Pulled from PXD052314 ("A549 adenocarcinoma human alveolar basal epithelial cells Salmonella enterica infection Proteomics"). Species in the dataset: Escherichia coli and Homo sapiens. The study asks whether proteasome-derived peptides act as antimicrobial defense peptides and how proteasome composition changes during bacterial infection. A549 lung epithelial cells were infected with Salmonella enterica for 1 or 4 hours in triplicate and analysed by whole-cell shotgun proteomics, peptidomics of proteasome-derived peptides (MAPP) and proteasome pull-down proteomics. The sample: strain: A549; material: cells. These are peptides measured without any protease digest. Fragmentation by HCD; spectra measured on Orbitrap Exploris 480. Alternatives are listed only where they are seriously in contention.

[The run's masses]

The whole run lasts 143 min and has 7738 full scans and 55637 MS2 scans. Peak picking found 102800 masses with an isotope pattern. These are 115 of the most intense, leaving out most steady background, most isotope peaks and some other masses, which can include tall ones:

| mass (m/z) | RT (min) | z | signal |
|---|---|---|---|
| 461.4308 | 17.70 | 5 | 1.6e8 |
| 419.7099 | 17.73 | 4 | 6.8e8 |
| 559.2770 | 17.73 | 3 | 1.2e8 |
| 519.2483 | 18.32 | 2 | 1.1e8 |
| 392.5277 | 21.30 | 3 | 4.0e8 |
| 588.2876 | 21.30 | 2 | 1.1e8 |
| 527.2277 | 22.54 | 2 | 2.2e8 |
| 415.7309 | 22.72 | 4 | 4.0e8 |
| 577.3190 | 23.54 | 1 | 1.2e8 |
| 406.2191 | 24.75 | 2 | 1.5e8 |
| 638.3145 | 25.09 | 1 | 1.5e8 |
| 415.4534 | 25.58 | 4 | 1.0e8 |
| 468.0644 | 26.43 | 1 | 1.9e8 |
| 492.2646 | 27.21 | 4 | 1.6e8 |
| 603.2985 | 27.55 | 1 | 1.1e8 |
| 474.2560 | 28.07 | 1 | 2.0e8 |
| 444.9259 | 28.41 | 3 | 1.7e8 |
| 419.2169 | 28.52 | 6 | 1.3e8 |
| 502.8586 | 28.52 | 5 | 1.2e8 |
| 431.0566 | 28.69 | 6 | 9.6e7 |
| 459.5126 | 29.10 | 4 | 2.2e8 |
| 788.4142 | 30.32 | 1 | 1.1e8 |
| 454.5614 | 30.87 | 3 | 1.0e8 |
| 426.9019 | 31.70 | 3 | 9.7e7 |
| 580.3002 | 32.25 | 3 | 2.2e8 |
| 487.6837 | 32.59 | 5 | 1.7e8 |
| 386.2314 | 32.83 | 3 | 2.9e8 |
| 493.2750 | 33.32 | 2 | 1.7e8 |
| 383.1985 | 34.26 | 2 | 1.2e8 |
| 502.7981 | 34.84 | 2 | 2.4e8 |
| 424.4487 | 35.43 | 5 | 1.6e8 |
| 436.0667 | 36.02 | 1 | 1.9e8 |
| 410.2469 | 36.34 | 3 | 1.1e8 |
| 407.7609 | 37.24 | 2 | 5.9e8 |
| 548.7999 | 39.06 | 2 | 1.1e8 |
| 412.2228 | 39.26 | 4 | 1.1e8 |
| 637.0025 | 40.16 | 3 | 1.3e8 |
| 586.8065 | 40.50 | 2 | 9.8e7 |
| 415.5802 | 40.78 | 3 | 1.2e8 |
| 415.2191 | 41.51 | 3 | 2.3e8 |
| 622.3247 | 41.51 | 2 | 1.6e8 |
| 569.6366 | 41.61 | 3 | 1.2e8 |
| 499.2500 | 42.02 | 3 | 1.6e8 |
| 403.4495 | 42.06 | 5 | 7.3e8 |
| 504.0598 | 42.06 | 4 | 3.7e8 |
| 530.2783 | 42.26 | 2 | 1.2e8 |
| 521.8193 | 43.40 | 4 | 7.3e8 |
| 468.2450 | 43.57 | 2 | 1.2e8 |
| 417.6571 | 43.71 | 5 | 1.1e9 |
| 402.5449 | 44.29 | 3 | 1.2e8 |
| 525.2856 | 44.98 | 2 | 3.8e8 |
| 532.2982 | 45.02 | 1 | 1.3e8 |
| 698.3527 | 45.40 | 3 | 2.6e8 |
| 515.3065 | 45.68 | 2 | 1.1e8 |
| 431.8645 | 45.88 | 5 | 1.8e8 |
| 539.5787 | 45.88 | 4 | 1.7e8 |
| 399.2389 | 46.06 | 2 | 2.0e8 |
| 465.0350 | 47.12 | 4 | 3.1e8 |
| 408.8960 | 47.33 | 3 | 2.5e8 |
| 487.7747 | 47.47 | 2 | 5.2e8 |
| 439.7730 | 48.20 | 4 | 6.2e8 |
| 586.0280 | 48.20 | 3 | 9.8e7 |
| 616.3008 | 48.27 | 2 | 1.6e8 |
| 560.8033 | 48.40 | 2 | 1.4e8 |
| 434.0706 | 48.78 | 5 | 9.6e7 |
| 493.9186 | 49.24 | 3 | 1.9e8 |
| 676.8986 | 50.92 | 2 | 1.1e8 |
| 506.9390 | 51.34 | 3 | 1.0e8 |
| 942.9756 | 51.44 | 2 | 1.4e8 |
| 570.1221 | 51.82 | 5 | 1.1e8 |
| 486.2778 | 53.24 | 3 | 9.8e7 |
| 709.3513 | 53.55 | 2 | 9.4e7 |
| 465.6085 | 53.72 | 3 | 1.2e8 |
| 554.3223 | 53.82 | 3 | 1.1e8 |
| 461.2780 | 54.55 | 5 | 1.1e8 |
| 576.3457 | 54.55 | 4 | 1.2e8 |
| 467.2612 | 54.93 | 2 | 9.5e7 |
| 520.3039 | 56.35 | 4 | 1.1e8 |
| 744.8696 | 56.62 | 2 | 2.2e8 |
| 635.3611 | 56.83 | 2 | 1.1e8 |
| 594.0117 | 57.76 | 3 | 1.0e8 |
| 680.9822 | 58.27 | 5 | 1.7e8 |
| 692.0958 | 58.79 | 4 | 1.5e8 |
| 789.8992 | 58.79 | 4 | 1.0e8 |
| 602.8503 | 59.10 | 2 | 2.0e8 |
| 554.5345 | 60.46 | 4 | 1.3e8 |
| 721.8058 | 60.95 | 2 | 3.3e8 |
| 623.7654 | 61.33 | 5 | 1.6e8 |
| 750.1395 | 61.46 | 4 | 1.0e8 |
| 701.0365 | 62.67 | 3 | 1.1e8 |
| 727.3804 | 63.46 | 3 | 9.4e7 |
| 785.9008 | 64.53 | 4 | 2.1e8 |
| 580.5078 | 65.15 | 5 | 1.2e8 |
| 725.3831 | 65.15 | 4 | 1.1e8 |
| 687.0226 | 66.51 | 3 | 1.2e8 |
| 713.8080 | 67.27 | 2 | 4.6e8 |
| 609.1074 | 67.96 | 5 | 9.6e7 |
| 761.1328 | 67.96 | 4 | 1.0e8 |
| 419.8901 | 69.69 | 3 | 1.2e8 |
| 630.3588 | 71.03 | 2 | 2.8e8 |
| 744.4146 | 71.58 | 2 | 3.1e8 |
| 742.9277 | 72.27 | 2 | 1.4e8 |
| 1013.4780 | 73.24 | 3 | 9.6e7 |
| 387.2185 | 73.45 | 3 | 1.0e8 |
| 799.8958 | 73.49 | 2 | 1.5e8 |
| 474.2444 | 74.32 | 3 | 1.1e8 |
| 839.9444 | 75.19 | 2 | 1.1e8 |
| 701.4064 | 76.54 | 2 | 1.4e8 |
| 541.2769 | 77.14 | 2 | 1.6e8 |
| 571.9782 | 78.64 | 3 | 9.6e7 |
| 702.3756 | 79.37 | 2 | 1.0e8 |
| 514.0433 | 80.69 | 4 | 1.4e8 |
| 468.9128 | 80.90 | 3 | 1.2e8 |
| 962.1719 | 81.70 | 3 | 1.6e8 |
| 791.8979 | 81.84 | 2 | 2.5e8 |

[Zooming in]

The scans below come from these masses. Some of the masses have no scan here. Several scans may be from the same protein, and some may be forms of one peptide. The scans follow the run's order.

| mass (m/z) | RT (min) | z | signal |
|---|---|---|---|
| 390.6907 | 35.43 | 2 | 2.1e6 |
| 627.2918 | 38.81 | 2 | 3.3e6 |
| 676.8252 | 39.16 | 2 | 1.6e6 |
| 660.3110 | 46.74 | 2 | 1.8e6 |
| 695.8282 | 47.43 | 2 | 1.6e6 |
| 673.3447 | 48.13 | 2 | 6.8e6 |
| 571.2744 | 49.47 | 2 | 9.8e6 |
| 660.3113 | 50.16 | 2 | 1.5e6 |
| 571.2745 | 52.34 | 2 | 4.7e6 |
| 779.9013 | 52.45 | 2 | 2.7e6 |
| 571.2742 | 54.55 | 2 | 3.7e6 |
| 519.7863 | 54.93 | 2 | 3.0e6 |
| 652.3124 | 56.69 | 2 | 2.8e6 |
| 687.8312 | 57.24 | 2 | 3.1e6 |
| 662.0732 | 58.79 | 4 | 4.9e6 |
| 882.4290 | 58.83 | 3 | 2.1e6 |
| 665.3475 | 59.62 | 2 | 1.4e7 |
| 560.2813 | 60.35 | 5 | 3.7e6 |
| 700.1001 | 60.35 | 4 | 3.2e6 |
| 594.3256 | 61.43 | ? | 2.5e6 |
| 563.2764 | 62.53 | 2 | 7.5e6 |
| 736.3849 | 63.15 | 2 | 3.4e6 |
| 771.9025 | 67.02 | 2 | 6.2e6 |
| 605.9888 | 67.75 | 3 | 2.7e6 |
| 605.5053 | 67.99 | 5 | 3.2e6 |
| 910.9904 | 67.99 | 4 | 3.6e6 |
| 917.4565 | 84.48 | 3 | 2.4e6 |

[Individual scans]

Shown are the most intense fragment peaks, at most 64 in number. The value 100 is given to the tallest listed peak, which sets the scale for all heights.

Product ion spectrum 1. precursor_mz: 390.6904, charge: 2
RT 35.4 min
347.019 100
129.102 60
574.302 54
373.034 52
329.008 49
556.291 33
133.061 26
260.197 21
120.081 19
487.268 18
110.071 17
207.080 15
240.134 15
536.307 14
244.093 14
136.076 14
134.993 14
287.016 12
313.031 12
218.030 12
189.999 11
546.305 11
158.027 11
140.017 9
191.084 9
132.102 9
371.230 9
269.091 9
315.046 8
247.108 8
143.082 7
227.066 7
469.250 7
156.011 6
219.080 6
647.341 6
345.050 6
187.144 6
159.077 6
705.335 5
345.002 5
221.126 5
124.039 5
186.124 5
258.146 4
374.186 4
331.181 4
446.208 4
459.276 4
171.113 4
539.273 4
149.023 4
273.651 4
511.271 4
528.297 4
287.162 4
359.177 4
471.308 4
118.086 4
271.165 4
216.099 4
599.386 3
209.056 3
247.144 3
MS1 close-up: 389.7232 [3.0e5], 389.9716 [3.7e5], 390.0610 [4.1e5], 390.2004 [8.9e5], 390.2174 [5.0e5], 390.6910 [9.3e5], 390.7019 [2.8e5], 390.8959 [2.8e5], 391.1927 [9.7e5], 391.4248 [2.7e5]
Ions assigned:
y2 +MG: 207.080
b2 +KG: 186.124
b4 +MG: 374.186
b5 +L: 487.268
b6 +S: 574.302
b7 +M: 705.335
y5-H2O: 446.208
b6-H2O: 556.291
a5: 459.276
a6: 546.305
Hits: {"KGMGLSMG": "99%"}

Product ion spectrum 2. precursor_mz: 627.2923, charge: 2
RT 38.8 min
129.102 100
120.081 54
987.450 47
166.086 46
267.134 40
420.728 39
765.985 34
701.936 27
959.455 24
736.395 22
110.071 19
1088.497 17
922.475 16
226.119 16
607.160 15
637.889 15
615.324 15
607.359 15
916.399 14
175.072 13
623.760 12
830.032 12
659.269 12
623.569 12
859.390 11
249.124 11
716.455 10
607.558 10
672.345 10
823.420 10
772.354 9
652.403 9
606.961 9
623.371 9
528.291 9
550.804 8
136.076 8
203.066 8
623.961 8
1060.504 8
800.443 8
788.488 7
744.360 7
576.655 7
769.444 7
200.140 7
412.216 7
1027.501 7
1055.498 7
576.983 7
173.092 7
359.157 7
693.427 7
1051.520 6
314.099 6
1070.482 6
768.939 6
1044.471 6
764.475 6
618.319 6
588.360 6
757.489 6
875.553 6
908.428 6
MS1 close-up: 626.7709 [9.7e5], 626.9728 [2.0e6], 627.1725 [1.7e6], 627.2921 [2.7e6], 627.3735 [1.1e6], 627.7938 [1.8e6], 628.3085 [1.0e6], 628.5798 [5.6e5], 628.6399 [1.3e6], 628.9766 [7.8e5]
Ions assigned:
y1 +F: 166.086
y2 +T: 267.134
y9: 922.475
y10 +E: 1051.520
b2 +DS: 203.066
b6: 659.269
b7 +I: 772.354
b8 +S: 859.390
b10 +GA: 987.450
b11 +T: 1088.497
y2-H2O: 249.124
b3-H2O: 314.099
b11-H2O: 1070.482
a2: 175.072
a7: 744.360
a10: 959.455
a11: 1060.504
immonium F: 120.081
Hits: {"DSEGNRISGATF": "99%"}

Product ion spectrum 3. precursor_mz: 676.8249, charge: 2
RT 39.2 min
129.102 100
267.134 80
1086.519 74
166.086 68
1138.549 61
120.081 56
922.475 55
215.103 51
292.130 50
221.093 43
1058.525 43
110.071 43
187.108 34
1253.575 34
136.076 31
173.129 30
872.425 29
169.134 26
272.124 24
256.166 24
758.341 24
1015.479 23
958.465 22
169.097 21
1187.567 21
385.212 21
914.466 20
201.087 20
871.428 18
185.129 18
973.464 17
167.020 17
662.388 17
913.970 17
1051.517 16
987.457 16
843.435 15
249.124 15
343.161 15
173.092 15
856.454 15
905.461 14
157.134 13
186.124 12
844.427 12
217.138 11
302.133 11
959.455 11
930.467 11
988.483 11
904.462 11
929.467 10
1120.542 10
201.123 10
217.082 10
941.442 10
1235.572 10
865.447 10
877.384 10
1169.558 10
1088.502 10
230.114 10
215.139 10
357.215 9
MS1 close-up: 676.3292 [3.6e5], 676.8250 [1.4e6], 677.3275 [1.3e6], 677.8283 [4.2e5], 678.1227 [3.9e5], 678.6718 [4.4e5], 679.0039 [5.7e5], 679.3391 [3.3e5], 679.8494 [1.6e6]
Compared with scan 2, this peptide measures about 99.07 Da heavier. Shared peaks include that scan's y1, y2, y9 and y10. Shifted by that mass: that scan's b2 to 302.133 (b3 here), b6 to 758.341 (b7 here), b7 to 871.428 (b8 here), b8 to 958.465 (b9 here), b10 to 1086.519 (b11 here).
Ions assigned:
y1 +F: 166.086
y2 +T: 267.134
y8: 865.447
y9 +G: 922.475
y10 +E: 1051.517
y11 +S: 1138.549
y12 +D: 1253.575
b2 +VD: 215.103
b3 +S: 302.133
b7: 758.341
b8 +I: 871.428
b9 +S: 958.465
b10 +G: 1015.479
b11 +A: 1086.519
b12 +T: 1187.567
y2-H2O: 249.124
y9-H2O: 904.462
y11-H2O: 1120.542
y12-H2O: 1235.572
b12-H2O: 1169.558
a2: 187.108
a8: 843.435
a9: 930.467
a11: 1058.525
int. AT: 173.092
int. IS-CO: 173.129
int. IS: 201.123
int. SE: 217.082
int. GAT: 230.114
immonium F: 120.081
Hits: {"VDSEGNRISGATF": "99%"}

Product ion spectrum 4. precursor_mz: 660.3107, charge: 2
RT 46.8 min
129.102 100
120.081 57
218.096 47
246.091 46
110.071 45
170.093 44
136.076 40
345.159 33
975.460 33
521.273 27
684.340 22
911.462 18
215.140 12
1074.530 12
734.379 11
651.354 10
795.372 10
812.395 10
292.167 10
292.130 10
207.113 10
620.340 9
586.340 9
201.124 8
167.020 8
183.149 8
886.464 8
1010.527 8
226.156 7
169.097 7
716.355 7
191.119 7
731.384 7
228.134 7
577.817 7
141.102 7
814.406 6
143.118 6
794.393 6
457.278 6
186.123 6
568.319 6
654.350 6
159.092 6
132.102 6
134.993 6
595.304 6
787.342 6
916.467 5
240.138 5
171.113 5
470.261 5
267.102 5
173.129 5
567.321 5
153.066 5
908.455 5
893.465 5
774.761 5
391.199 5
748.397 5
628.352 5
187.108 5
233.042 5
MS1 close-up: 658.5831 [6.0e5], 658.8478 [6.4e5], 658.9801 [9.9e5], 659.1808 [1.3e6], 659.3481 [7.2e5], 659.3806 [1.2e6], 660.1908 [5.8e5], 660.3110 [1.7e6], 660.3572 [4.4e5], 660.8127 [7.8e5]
Ions assigned:
y1 +L: 132.102
y5: 521.273
y6 +Y: 684.340
y7 +Q: 812.395
y8 +Y: 975.460
y9 +V: 1074.530
b2 +NM: 246.091
b3 +V: 345.159
y2-H2O: 171.113
y5-CH4SO: 457.278
y6-CH4SO: 620.340
y7-CH4SO: 748.397
y7-NH3: 795.372
y8-CH4SO: 911.462
y9-CH4SO: 1010.527
a2: 218.096
int. VYQ: 391.199
immonium Y: 136.076
Hits: {"NMVYQYKGM(ox)GL": "99%"}

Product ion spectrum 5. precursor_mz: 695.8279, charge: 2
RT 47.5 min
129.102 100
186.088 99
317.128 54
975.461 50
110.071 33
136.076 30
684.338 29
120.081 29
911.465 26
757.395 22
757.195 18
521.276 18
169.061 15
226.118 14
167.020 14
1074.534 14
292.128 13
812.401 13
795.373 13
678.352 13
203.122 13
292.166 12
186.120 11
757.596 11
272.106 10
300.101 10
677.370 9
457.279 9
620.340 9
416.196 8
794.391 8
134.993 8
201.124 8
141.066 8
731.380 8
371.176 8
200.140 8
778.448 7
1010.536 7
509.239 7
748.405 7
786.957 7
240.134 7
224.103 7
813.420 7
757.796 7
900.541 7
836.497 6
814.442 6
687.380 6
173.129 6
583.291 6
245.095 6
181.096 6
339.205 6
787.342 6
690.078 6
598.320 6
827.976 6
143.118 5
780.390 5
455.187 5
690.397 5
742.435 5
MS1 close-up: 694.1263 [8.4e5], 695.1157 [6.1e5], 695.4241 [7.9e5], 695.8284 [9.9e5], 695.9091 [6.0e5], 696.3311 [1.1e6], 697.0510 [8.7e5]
Compared with scan 4, the neutral mass is about 71.03 Da heavier. The peaks in common include scan 4's y5, y6, y7, y8 and y9. Shifted by that mass: that scan's b2 to 317.128 (b3 here), b3 to 416.196 (b4 here).
Ions assigned:
y5: 521.276
y6 +Y: 684.338
y7 +Q: 812.401
y8 +Y: 975.461
y9 +V: 1074.534
b2 +AN: 186.088
b3 +M: 317.128
b4 +V: 416.196
y5-CH4SO: 457.279
y6-CH4SO: 620.340
y7-CH4SO: 748.405
y7-NH3: 795.373
y8-CH4SO: 911.465
y9-CH4SO: 1010.536
b2-NH3: 169.061
b3-NH3: 300.101
int. YQYK: 583.291
immonium Y: 136.076
Hits: {"ANMVYQYKGM(ox)GL": "99%"}

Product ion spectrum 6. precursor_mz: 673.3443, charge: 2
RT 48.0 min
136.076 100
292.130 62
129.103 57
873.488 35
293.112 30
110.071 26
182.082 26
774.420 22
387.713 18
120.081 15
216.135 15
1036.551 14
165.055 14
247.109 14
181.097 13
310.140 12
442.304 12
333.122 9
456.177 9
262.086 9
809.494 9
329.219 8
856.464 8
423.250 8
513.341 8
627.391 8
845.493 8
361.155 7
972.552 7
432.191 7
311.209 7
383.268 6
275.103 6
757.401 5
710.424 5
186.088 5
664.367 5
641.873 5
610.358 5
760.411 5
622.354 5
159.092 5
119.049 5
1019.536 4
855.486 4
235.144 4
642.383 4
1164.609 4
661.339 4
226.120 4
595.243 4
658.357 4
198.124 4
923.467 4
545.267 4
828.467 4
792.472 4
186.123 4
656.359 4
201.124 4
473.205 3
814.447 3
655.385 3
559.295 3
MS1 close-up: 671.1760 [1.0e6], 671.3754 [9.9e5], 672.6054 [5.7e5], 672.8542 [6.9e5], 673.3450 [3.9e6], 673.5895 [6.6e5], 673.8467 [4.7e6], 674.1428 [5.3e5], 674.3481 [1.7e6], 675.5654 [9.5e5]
Ions assigned:
y1 +Y: 182.082
y2 +Q: 310.140
y3 +Y: 473.205
b2 +SK: 216.135
b3 +L: 329.219
b4 +L: 442.304
b5 +A: 513.341
b7 +NM(ox): 774.420
b7^2: 387.713
b8 +V: 873.488
b9 +Y: 1036.551
b10 +Q: 1164.609
y2-H2O: 292.130
y2-NH3: 293.112
y3-NH3: 456.177
b2-H2O: 198.124
b3-H2O: 311.209
b6-NH3: 610.358
b7-CH4SO: 710.424
b8-CH4SO: 809.494
b8-NH3: 856.464
b9-CH4SO: 972.552
a8: 845.493
int. AN: 186.088
int. NM(ox): 262.086
int. ANM(ox): 333.122
int. NM(ox)V: 361.155
int. ANM(ox)V: 432.191
immonium Y: 136.076
Hits: {"SKLLANM(ox)VYQY": "99%"}

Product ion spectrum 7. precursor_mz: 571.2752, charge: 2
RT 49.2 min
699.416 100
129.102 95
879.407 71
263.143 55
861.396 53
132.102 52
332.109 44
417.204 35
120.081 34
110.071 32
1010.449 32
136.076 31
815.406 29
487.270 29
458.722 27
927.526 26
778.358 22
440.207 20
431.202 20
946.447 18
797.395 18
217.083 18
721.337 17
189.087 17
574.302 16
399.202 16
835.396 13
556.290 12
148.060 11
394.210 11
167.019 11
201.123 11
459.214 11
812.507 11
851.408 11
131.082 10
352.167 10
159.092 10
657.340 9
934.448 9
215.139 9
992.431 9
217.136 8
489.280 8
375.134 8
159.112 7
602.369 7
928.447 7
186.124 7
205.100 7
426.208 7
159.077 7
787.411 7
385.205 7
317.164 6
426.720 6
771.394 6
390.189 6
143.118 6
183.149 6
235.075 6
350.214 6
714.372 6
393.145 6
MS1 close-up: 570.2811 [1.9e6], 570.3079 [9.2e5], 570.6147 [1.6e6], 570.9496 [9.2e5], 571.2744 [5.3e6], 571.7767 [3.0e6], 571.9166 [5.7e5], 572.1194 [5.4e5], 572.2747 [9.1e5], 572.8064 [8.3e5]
Against scan 1, this peptide measures about 361.17 Da heavier. Shared peaks include that scan's b2, b5 and b6.
Ions assigned:
y1 +I: 132.102
y2 +M: 263.143
b2 +KG: 186.124
b3 +M: 317.164
b5 +GL: 487.270
b6 +S: 574.302
b7 +M(ox): 721.337
b8 +G: 778.358
b9 +T: 879.407
b9^2: 440.207
b10 +M: 1010.449
b6-H2O: 556.290
b7-CH4SO: 657.340
b7-H2O^2: 352.167
b9-CH4SO: 815.406
b9-H2O: 861.396
b9-H2O^2: 431.202
b10-CH4SO: 946.447
b10-H2O: 992.431
a9: 851.408
int. SM(ox)GT: 393.145
Hits: {"KGMGLSM(ox)GTMI": "99%"}

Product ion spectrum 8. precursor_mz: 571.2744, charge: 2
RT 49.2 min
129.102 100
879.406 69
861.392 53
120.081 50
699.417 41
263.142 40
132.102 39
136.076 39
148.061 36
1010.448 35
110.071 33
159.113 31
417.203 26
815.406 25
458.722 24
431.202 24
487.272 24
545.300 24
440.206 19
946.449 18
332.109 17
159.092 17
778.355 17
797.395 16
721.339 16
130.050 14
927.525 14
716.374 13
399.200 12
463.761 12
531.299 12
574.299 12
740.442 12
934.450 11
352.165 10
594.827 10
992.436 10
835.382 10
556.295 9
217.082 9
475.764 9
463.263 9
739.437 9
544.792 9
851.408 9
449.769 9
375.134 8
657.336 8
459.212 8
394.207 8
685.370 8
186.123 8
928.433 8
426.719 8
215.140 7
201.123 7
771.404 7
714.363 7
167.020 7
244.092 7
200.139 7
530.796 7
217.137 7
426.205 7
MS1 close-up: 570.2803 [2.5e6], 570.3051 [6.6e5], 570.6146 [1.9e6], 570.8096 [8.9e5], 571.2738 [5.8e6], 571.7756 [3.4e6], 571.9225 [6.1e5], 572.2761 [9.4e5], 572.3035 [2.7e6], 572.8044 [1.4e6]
Same precursor as scan 7 and at about the same time. Recurring here: scan 7's b6, b7, b8, b9, b9^2, b10, y1 and y2.
Ions assigned:
y1 +I: 132.102
y2 +M: 263.142
b2 +KG: 186.123
b5 +MGL: 487.272
b6 +S: 574.299
b7 +M(ox): 721.339
b8 +G: 778.355
b9 +T: 879.406
b9^2: 440.206
b10 +M: 1010.448
b6-H2O: 556.295
b7-CH4SO: 657.336
b7-H2O^2: 352.165
b8-CH4SO: 714.363
b9-CH4SO: 815.406
b9-H2O: 861.392
b9-H2O^2: 431.202
b10-CH4SO: 946.449
b10-H2O: 992.436
a9: 851.408
Hits: {"KGMGLSM(ox)GTMI": "99%"}

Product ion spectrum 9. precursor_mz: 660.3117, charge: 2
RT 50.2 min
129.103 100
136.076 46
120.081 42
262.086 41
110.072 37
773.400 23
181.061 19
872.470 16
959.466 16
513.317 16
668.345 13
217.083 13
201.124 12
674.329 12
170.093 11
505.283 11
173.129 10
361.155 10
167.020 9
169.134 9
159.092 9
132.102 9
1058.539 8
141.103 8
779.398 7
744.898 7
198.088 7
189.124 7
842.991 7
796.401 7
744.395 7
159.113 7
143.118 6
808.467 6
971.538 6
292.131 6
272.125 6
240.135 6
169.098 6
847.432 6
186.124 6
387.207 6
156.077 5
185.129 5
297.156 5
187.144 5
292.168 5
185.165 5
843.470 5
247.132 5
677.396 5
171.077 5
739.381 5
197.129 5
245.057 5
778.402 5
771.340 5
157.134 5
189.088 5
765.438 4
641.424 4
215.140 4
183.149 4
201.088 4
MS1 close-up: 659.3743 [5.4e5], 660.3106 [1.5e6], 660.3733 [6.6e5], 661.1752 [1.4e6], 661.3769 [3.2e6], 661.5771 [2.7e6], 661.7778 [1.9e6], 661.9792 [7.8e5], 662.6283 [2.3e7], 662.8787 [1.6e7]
Ions assigned:
y1 +L: 132.102
y2 +G: 189.124
y5 +KGM: 505.283
y6 +Y: 668.345
y7 +Q: 796.401
y8 +Y: 959.466
y9 +V: 1058.539
b2 +NM(ox): 262.086
b3 +V: 361.155
b2-CH4SO: 198.088
b2-NH3: 245.057
b3-CH4SO: 297.156
immonium Y: 136.076
Hits: {"NM(ox)VYQYKGMGL": "99%"}

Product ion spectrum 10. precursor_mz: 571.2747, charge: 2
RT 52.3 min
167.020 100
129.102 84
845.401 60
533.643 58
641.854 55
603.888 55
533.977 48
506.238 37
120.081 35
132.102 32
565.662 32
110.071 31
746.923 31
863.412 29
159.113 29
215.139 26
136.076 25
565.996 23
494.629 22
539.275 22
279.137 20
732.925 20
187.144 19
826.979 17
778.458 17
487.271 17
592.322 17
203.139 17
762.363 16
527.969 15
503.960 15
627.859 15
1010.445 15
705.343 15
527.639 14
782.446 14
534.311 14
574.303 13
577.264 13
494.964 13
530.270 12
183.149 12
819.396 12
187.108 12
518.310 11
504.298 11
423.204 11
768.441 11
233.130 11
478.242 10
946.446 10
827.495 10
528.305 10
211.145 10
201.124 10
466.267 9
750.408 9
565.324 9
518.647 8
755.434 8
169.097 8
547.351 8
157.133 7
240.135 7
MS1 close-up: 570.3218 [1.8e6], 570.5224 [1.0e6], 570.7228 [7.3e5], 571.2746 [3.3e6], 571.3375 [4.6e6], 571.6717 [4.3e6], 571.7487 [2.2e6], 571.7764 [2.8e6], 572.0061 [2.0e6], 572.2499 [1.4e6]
The same precursor as scan 8, but 3 min later. A modification may sit on another residue here, which would move the fragments between the two sites. Recurring here: that scan's b5, b6, b10 and y1.
Ions assigned:
y1 +I: 132.102
y2 +M(ox): 279.137
b5: 487.271
b6 +S: 574.303
b7 +M: 705.343
b8 +G: 762.363
b9 +T: 863.412
b10 +M(ox): 1010.445
y2-CH4SO: 215.139
b2-NH3: 169.097
b9-H2O: 845.401
b9-H2O^2: 423.204
b10-CH4SO: 946.446
precursor-CH4SO^2: 539.275
Hits: {"KGMGLSMGTM(ox)I": "99%"}

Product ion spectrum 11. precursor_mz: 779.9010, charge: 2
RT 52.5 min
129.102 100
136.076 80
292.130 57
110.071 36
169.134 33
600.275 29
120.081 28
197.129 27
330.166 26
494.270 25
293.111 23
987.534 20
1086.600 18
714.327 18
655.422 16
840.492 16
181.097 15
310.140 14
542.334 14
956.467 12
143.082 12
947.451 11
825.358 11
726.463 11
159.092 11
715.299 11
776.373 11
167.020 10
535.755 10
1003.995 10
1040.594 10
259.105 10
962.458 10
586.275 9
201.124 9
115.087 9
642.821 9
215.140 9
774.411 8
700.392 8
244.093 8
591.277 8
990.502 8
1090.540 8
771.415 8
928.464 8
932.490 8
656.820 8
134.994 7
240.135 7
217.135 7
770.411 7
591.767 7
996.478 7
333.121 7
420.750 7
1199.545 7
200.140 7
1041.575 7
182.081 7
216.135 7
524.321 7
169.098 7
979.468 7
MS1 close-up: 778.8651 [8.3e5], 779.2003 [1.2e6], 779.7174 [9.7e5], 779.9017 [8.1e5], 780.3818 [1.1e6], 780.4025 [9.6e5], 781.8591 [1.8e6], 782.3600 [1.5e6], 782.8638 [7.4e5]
Against scan 6, the neutral mass is about 213.11 Da heavier. Shared peaks include scan 6's y1 and y2. Moved by the same mass, divided by the ion's charge: scan 6's b3 to 542.334 (b6 here), b4 to 655.422 (b7 here), b7 to 987.534 (b10 here), b7^2 to 494.270 (b10^2 here), b8 to 1086.600 (b11 here).
Ions assigned:
y1 +Y: 182.081
y2 +Q: 310.140
b2 +AA: 143.082
b6: 542.334
b7 +L: 655.422
b9 +AN: 840.492
b9^2: 420.750
b10 +M(ox): 987.534
b10^2: 494.270
b11 +V: 1086.600
y2-H2O: 292.130
y2-NH3: 293.111
b6-H2O: 524.321
a2: 115.087
int. ANM(ox): 333.121
immonium Y: 136.076
Hits: {"AAASKLLANM(ox)VYQY": "99%"}

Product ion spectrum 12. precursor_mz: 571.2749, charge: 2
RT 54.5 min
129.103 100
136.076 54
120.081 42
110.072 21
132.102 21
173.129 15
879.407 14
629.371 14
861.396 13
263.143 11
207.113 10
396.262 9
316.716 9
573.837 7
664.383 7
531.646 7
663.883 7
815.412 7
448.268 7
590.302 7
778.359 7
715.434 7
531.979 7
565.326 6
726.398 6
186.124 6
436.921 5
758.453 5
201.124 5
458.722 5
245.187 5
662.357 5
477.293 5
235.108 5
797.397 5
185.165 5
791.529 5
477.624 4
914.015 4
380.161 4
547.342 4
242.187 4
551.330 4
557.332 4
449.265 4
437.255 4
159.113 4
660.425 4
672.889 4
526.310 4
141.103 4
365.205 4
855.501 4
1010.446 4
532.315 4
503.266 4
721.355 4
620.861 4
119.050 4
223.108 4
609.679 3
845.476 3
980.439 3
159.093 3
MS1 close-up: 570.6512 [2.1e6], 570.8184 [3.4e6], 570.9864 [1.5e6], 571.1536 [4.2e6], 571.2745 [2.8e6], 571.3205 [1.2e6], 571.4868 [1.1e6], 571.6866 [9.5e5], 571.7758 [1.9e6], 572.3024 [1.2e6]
Same precursor as scan 7, but 5 min later. A modification may sit on another residue here, which would move the fragments between the two sites. The peaks in common include scan 7's b2, b8, b9, b10, y1 and y2.
Ions assigned:
y1 +I: 132.102
y2 +M: 263.143
b2 +KG: 186.124
b5 +M(ox)GL: 503.266
b6 +S: 590.302
b8 +MG: 778.359
b9 +T: 879.407
b10 +M: 1010.446
b9-CH4SO: 815.412
b9-H2O: 861.396
Hits: {"KGM(ox)GLSMGTMI": "90%"}

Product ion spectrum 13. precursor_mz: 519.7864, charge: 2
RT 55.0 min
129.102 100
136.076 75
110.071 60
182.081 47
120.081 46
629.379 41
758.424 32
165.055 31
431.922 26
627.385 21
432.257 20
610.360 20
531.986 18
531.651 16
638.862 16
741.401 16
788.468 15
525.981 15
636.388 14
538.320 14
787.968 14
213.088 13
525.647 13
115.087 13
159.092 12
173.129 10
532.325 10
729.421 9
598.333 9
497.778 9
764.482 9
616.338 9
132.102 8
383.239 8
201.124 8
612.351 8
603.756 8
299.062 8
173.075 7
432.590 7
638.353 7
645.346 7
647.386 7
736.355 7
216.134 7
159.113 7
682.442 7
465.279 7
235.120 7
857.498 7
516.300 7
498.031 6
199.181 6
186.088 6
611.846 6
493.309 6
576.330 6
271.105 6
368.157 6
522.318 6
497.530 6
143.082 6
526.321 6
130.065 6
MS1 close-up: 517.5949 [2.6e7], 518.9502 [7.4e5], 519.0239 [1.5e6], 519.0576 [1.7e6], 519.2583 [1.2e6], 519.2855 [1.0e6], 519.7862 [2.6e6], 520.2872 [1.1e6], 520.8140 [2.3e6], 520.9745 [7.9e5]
Relative to scan 6, this peptide measures about 307.12 Da lighter. Recurring here: scan 6's b2 and y1. Shifted by that mass: scan 6's b10 to 857.498 (b8 here).
Ions assigned:
y1 +Y: 182.081
b2 +SK: 216.134
b6: 627.385
b7 +M: 758.424
b8 +V: 857.498
b6-NH3: 610.360
b7-NH3: 741.401
immonium Y: 136.076
Hits: {"SKLLANMVY": "70%"}

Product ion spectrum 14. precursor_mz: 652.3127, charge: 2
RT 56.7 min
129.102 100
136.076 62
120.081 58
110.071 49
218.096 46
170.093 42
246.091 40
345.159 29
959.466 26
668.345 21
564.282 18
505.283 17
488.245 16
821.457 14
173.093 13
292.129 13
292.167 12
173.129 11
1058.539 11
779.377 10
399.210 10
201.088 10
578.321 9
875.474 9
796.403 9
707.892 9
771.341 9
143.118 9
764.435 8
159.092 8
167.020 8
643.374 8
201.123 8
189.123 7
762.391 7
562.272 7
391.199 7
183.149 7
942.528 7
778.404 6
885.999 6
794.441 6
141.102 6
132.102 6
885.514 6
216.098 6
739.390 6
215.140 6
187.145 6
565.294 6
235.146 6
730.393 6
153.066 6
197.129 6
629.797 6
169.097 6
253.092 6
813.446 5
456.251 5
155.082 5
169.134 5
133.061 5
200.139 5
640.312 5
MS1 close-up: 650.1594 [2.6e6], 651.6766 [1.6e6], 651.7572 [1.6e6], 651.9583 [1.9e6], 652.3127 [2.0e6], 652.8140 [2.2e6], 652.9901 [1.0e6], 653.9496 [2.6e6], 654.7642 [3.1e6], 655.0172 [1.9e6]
Relative to scan 4, this peptide measures about 16.00 Da lighter. Recurring here: scan 4's b2, b3 and y1. Moved by the same mass: scan 4's y5 to 505.283, y6 to 668.345, y7 to 796.403, y8 to 959.466, y9 to 1058.539.
Ions assigned:
y1 +L: 132.102
y2 +G: 189.123
y5 +KGM: 505.283
y6 +Y: 668.345
y7 +Q: 796.403
y8 +Y: 959.466
y9 +V: 1058.539
b2 +NM: 246.091
b3 +V: 345.159
y7-NH3: 779.377
a2: 218.096
int. VYQ: 391.199
immonium Y: 136.076
Hits: {"NMVYQYKGMGL": "99%"}

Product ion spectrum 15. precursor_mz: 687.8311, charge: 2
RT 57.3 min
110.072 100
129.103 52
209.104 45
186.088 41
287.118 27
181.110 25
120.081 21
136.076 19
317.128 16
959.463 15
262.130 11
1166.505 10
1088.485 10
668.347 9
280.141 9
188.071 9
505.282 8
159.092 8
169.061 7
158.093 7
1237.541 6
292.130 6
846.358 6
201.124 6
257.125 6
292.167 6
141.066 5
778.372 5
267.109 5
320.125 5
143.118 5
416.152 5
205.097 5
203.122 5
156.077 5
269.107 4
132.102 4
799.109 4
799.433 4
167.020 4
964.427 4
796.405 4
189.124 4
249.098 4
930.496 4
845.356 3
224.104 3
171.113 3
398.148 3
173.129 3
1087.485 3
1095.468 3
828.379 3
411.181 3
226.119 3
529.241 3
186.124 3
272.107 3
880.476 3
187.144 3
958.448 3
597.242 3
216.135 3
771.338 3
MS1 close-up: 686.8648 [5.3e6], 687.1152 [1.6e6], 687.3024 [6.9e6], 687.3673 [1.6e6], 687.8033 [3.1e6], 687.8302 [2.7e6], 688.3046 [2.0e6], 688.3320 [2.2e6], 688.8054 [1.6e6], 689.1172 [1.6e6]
Compared with scan 5, the neutral mass is about 15.99 Da lighter. Shared peaks include that scan's b2 and b3. Moved by the same mass: that scan's y5 to 505.282, y6 to 668.347, y7 to 796.405, y8 to 959.463.
Ions assigned:
y1 +L: 132.102
y2 +G: 189.124
y5 +KGM: 505.282
y6 +Y: 668.347
y7 +Q: 796.405
y8 +Y: 959.463
b2 +AN: 186.088
b3 +M: 317.128
y2-H2O: 171.113
b2-NH3: 169.061
a2: 158.093
immonium Y: 136.076
Hits: {"ANMVYQYKGMGL": "99%"}

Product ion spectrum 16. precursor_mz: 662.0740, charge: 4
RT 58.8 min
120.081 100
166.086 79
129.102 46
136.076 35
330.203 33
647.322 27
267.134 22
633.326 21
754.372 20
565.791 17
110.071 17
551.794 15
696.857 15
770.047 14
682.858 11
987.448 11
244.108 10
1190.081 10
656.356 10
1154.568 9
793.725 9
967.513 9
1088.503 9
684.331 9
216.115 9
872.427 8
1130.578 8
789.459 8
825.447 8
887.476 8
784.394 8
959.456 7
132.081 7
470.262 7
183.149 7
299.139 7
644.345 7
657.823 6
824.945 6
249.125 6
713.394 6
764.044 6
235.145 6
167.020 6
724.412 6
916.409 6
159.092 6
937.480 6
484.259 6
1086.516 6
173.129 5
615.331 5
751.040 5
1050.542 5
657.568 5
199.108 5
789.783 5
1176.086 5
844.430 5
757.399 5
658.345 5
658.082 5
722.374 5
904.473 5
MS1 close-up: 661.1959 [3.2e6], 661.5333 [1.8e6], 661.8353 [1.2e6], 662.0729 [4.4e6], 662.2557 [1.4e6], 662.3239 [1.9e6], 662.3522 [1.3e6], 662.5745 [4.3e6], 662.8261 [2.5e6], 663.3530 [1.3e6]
Ions assigned:
y1 +F: 166.086
y2 +T: 267.134
b2 +GW: 244.108
b9: 967.513
b9^2: 484.259
b10 +Y: 1130.578
b10^2: 565.791
b11^2 +Y: 647.322
b12^2 +V: 696.857
b13^2 +D: 754.372
b18^3: 684.331
b20^3 +IS: 751.040
b21^2 +G: 1154.568
b21^3: 770.047
b22^2 +A: 1190.081
b22^3: 793.725
y2-H2O: 249.125
y9-H2O: 904.473
a2: 216.115
precursor-H2O^4: 657.568
precursor-NH3^4: 657.823
immonium F: 120.081
immonium Y: 136.076
immonium W: 159.092
Hits: {"GWDKRGPGLYYVDSEGNRISGATF": "90%"}

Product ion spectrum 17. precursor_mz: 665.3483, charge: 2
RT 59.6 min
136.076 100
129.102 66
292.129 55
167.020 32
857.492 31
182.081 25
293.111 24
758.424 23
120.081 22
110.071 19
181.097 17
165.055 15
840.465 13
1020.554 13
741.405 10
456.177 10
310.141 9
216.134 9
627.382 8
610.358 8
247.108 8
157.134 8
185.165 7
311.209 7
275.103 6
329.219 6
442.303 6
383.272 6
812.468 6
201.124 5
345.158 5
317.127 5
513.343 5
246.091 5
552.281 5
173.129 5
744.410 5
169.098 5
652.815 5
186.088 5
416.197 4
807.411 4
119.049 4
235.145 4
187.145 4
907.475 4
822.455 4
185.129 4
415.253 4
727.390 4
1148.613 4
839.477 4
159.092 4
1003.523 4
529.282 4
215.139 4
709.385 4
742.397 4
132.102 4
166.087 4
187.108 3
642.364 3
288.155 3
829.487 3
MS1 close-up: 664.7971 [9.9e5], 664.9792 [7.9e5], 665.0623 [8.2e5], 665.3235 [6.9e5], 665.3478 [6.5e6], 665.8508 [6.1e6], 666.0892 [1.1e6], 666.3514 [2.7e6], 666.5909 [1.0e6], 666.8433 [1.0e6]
Against scan 6, the neutral mass is about 15.99 Da lighter. The peaks in common include scan 6's b2, b3, b4, b5, y1 and y2. Moved by the same mass: scan 6's b7 to 758.424, b8 to 857.492, b9 to 1020.554, b10 to 1148.613.
Ions assigned:
y1 +Y: 182.081
y2 +Q: 310.141
b2 +SK: 216.134
b3 +L: 329.219
b4 +L: 442.303
b5 +A: 513.343
b6 +N: 627.382
b7 +M: 758.424
b8 +V: 857.492
b9 +Y: 1020.554
b10 +Q: 1148.613
y2-H2O: 292.129
y2-NH3: 293.111
y3-NH3: 456.177
b3-H2O: 311.209
b6-NH3: 610.358
b8-H2O: 839.477
b8-NH3: 840.465
b9-NH3: 1003.523
int. LA-CO: 157.134
int. LA: 185.129
int. AN: 186.088
int. NM: 246.091
int. ANM: 317.127
int. NMV: 345.158
int. ANMV: 416.197
immonium Y: 136.076
Hits: {"SKLLANMVYQY": "98%"}

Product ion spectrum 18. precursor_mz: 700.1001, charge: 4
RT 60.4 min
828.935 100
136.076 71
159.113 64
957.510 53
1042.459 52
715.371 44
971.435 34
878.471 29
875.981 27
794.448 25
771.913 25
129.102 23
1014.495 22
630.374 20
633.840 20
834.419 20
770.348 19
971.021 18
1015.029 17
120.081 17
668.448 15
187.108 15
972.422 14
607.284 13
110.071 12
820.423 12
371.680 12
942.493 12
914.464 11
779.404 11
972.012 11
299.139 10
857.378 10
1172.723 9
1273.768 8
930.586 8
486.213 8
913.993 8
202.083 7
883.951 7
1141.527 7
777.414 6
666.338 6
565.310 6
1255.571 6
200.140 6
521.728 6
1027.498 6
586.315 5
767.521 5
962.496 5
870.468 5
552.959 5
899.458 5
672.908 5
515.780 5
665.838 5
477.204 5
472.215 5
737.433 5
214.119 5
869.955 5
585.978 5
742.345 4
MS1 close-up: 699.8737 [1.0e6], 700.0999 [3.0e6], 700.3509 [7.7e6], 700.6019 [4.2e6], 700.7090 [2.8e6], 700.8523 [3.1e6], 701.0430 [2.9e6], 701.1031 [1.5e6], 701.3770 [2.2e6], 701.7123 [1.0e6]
Ions assigned:
y5: 630.374
y8^2 +RED: 515.780
y9^2 +V: 565.310
y10^2 +H: 633.840
y11^2 +Y: 715.371
y12^2 +L: 771.913
y13^2 +N: 828.935
y13^3: 552.959
y14^2 +V: 878.471
y14^3: 585.978
y15^2 +A: 913.993
y16^2 +G: 942.493
y17^2 +G: 971.021
y23^3: 899.458
b5: 607.284
b6 +Y: 770.348
b7 +S: 857.378
b9 +GG: 971.435
b9^2: 486.213
b10 +A: 1042.459
b10^2: 521.728
b11 +V: 1141.527
b12 +N: 1255.571
b20^3: 742.345
y13-NH3^2: 820.423
y14-NH3^2: 869.955
b9-H2O^2: 477.204
int. SGG: 202.083
int. VN: 214.119
immonium H: 110.071
immonium Y: 136.076
y14^3 iso1: 586.315
Hits: {"TYRDAYSGGAVNLYHVREDGWIRV": "99%"}

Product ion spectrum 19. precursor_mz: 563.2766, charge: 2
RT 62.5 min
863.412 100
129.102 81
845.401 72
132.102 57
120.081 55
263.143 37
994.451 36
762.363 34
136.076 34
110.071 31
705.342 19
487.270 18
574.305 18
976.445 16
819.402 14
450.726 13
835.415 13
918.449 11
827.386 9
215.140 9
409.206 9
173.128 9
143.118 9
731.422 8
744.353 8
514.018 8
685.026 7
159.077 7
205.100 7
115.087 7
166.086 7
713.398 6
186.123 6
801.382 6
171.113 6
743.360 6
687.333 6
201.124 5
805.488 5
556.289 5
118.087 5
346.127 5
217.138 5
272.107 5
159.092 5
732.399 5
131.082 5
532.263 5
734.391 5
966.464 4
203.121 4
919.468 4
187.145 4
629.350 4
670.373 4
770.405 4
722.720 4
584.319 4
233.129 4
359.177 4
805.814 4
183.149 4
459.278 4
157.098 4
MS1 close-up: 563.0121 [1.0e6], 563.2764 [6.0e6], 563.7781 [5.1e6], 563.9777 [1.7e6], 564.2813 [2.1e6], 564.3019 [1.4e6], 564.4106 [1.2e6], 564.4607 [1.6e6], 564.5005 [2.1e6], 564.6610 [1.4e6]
Relative to scan 8, the neutral mass is about 16.00 Da lighter. Recurring here: that scan's b2, b5, b6, y1 and y2. Moved by the same mass: that scan's b7 to 705.342, b8 to 762.363, b9 to 863.412, b10 to 994.451.
Ions assigned:
y1 +I: 132.102
y2 +M: 263.143
b2 +KG: 186.123
b5 +MGL: 487.270
b6 +S: 574.305
b7 +M: 705.342
b8 +G: 762.363
b9 +T: 863.412
b10 +M: 994.451
b6-H2O: 556.289
b7-H2O: 687.333
b8-H2O: 744.353
b9-H2O: 845.401
b10-H2O: 976.445
a5: 459.278
a9: 835.415
a10: 966.464
int. GT-CO: 131.082
int. GL-CO: 143.118
int. GT: 159.077
int. GL: 171.113
int. LS-CO: 173.128
int. LS: 201.124
int. GMGL: 359.177
Hits: {"KGMGLSMGTMI": "99%"}

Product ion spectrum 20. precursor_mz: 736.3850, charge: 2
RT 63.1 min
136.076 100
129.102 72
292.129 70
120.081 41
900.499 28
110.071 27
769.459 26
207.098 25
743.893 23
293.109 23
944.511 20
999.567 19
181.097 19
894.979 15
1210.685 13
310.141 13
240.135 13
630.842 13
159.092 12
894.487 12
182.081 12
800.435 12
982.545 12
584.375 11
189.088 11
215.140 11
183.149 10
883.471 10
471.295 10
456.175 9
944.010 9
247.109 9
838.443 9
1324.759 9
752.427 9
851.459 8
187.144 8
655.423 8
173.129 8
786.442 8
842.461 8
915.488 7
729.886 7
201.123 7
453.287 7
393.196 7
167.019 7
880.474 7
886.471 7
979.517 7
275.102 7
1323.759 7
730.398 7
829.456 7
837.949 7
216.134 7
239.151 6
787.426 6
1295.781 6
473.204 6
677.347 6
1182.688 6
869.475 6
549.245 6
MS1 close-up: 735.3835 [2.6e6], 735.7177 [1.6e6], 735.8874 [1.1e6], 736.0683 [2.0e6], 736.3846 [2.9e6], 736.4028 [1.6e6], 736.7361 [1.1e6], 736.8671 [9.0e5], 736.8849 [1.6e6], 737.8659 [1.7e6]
Against scan 17, the neutral mass is about 142.07 Da heavier. Recurring here: that scan's y1 and y2. Shifted by that mass: that scan's b3 to 471.295 (b5 here), b4 to 584.375 (b6 here), b6 to 769.459 (b8 here), b7 to 900.499 (b9 here), b8 to 999.567 (b10 here).
Ions assigned:
y1 +Y: 182.081
y2 +Q: 310.141
y3 +Y: 473.204
b5: 471.295
b6 +L: 584.375
b8 +AN: 769.459
b9 +M: 900.499
b10 +V: 999.567
y2-H2O: 292.129
y3-NH3: 456.175
b5-H2O: 453.287
b8-NH3: 752.427
b9-NH3: 883.471
b10-NH3: 982.545
immonium Y: 136.076
Hits: {"AASKLLANMVYQY": "99%"}

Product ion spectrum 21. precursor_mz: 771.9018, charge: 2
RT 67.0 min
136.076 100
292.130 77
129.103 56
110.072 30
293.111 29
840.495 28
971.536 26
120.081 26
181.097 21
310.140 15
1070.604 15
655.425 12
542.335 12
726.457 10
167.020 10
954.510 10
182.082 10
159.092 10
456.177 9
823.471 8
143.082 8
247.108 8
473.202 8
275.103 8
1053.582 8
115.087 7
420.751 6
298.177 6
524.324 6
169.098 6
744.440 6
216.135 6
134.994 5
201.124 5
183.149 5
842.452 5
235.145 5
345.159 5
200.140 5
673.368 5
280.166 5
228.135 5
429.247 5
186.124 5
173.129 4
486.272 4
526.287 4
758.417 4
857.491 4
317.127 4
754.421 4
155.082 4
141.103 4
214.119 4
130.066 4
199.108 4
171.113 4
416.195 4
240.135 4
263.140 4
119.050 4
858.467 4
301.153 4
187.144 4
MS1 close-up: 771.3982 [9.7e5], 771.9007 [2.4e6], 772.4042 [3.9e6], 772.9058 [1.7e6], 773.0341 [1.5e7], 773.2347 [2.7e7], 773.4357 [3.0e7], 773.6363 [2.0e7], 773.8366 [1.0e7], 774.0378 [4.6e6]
Against scan 11, the neutral mass is about 16.00 Da lighter. The peaks in common include that scan's b2, b6, b9, b9^2, y1 and y2. Moved by the same mass, divided by the ion's charge: scan 11's b10 to 971.536, b10^2 to 486.272, b11 to 1070.604.
Ions assigned:
y1 +Y: 182.082
y2 +Q: 310.140
y3 +Y: 473.202
b2 +AA: 143.082
b3 +A: 214.119
b4 +S: 301.153
b5 +K: 429.247
b6 +L: 542.335
b8 +LA: 726.457
b9 +N: 840.495
b9^2: 420.751
b10 +M: 971.536
b10^2: 486.272
b11 +V: 1070.604
y2-H2O: 292.130
y2-NH3: 293.111
y3-NH3: 456.177
b6-H2O: 524.324
b9-NH3: 823.471
b10-NH3: 954.510
b11-NH3: 1053.582
a2: 115.087
a3: 186.124
int. SK: 216.135
int. VY-CO: 235.145
int. VY: 263.140
int. ANM: 317.127
int. NMV: 345.159
int. ANMV: 416.195
immonium Y: 136.076
Hits: {"AAASKLLANMVYQY": "99%"}

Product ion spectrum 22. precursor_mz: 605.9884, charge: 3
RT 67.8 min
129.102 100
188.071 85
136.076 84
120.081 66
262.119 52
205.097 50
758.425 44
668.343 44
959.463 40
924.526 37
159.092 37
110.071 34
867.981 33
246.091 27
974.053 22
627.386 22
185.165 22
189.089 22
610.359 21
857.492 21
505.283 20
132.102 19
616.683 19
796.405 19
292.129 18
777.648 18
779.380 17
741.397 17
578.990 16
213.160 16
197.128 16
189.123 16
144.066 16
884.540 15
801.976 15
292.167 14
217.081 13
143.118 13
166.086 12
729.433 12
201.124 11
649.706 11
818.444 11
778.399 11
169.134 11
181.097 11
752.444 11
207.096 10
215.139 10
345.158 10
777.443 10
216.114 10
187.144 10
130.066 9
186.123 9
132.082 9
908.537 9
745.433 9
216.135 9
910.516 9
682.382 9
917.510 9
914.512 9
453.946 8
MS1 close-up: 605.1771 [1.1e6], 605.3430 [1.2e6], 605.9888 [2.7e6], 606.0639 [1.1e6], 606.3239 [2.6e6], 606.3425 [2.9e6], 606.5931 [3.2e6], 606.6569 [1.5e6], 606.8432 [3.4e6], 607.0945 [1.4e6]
Compared with scan 15, this peptide measures about 441.30 Da heavier. The peaks in common include scan 15's y1, y2, y5, y6, y7 and y8. Moved by the same mass: that scan's b2 to 627.386 (b6 here), b3 to 758.425 (b7 here).
Ions assigned:
y1 +L: 132.102
y2 +G: 189.123
y5 +KGM: 505.283
y6 +Y: 668.343
y7 +Q: 796.405
y8 +Y: 959.463
b2 +SK: 216.135
b6: 627.386
b7 +M: 758.425
b8 +V: 857.492
y7-NH3: 779.380
b6-NH3: 610.359
b7-NH3: 741.397
int. GMG: 246.091
int. NMV: 345.158
immonium Y: 136.076
Hits: {"SKLLANMVYQYKGMGL": "99%"}

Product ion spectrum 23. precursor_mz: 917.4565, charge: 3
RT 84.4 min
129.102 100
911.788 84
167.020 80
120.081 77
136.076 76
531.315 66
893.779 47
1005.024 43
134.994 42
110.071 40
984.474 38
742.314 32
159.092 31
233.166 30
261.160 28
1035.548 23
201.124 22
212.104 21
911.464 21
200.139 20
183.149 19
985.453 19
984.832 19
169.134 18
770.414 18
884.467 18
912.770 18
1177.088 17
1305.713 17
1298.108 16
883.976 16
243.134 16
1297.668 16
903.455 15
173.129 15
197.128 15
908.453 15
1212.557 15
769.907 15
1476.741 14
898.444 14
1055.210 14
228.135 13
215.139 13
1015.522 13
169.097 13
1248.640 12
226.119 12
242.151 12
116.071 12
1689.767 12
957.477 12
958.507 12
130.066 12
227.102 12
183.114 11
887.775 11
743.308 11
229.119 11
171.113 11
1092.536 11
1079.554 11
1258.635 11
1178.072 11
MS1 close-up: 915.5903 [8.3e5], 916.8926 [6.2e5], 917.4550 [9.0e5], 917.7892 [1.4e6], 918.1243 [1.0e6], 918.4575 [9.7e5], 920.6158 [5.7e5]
Ions assigned:
y9^2: 531.315
y13^2: 769.907
y15^2 +VE: 883.976
y17^2 +LE: 1005.024
b6: 742.314
b10: 1212.557
b14: 1689.767
b20-NH3^2: 1177.088
b21-NH3^2: 1258.635
precursor-H2O^3: 911.464
precursor-NH3^3: 911.788
immonium Y: 136.076
y13^2 iso1: 770.414
Hits: {"RGYSYDLEVEQAYDLARRAIYQA": "40%"}

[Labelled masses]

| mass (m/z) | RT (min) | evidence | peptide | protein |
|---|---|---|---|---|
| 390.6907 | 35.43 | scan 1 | KGMGLSMG | PSMB5 |
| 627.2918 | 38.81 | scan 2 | DSEGNRISGATF | PSMB5 |
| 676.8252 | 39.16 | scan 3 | VDSEGNRISGATF | PSMB5 |
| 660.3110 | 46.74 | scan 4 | NMVYQYKGM(ox)GL | PSMB5 |
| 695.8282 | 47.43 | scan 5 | ANMVYQYKGM(ox)GL | PSMB5 |
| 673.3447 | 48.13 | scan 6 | SKLLANM(ox)VYQY | PSMB5 |
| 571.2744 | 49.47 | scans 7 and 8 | KGMGLSM(ox)GTMI | PSMB5 |
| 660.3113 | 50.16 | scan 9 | NM(ox)VYQYKGMGL | PSMB5 |
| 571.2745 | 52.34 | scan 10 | KGMGLSMGTM(ox)I | PSMB5 |
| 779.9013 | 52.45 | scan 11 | AAASKLLANM(ox)VYQY | PSMB5 |
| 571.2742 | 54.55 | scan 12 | KGM(ox)GLSMGTMI | PSMB5 |
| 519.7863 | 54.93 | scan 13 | SKLLANMVY (uncertain) | PSMB5, if the peptide is right |
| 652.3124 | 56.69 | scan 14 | NMVYQYKGMGL | PSMB5 |
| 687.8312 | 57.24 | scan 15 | ANMVYQYKGMGL | PSMB5 |
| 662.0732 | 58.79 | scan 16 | GWDKRGPGLYYVDSEGNRISGATF | PSMB5 |
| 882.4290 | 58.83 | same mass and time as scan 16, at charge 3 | GWDKRGPGLYYVDSEGNRISGATF | PSMB5 |
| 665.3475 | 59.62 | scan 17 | SKLLANMVYQY | PSMB5 |
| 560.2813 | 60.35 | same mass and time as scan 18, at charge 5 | TYRDAYSGGAVNLYHVREDGWIRV | PSMB5 |
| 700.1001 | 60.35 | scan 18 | TYRDAYSGGAVNLYHVREDGWIRV | PSMB5 |
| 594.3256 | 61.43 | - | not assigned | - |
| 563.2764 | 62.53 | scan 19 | KGMGLSMGTMI | PSMB5 |
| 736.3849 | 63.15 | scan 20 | AASKLLANMVYQY | PSMB5 |
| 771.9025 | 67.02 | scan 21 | AAASKLLANMVYQY | PSMB5 |
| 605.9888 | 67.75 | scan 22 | SKLLANMVYQYKGMGL | PSMB5 |
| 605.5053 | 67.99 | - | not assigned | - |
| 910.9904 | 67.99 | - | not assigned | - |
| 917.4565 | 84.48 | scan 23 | RGYSYDLEVEQAYDLARRAIYQA (only a guess) | PSMB5, if the peptide is right |

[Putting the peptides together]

- Scans 1, 2, 3, 4, 5, 6, 7, 8, 9, 10, 11, 12, 14, 15, 16, 17, 18, 19, 20, 21 and 22: 12 peptides of Proteasome subunit beta type-5 (PSMB5, P28074). These scans cover residues 136-160, 162-185 and 223-246 of its 263 residues. Scans 13 and 23 may belong here too.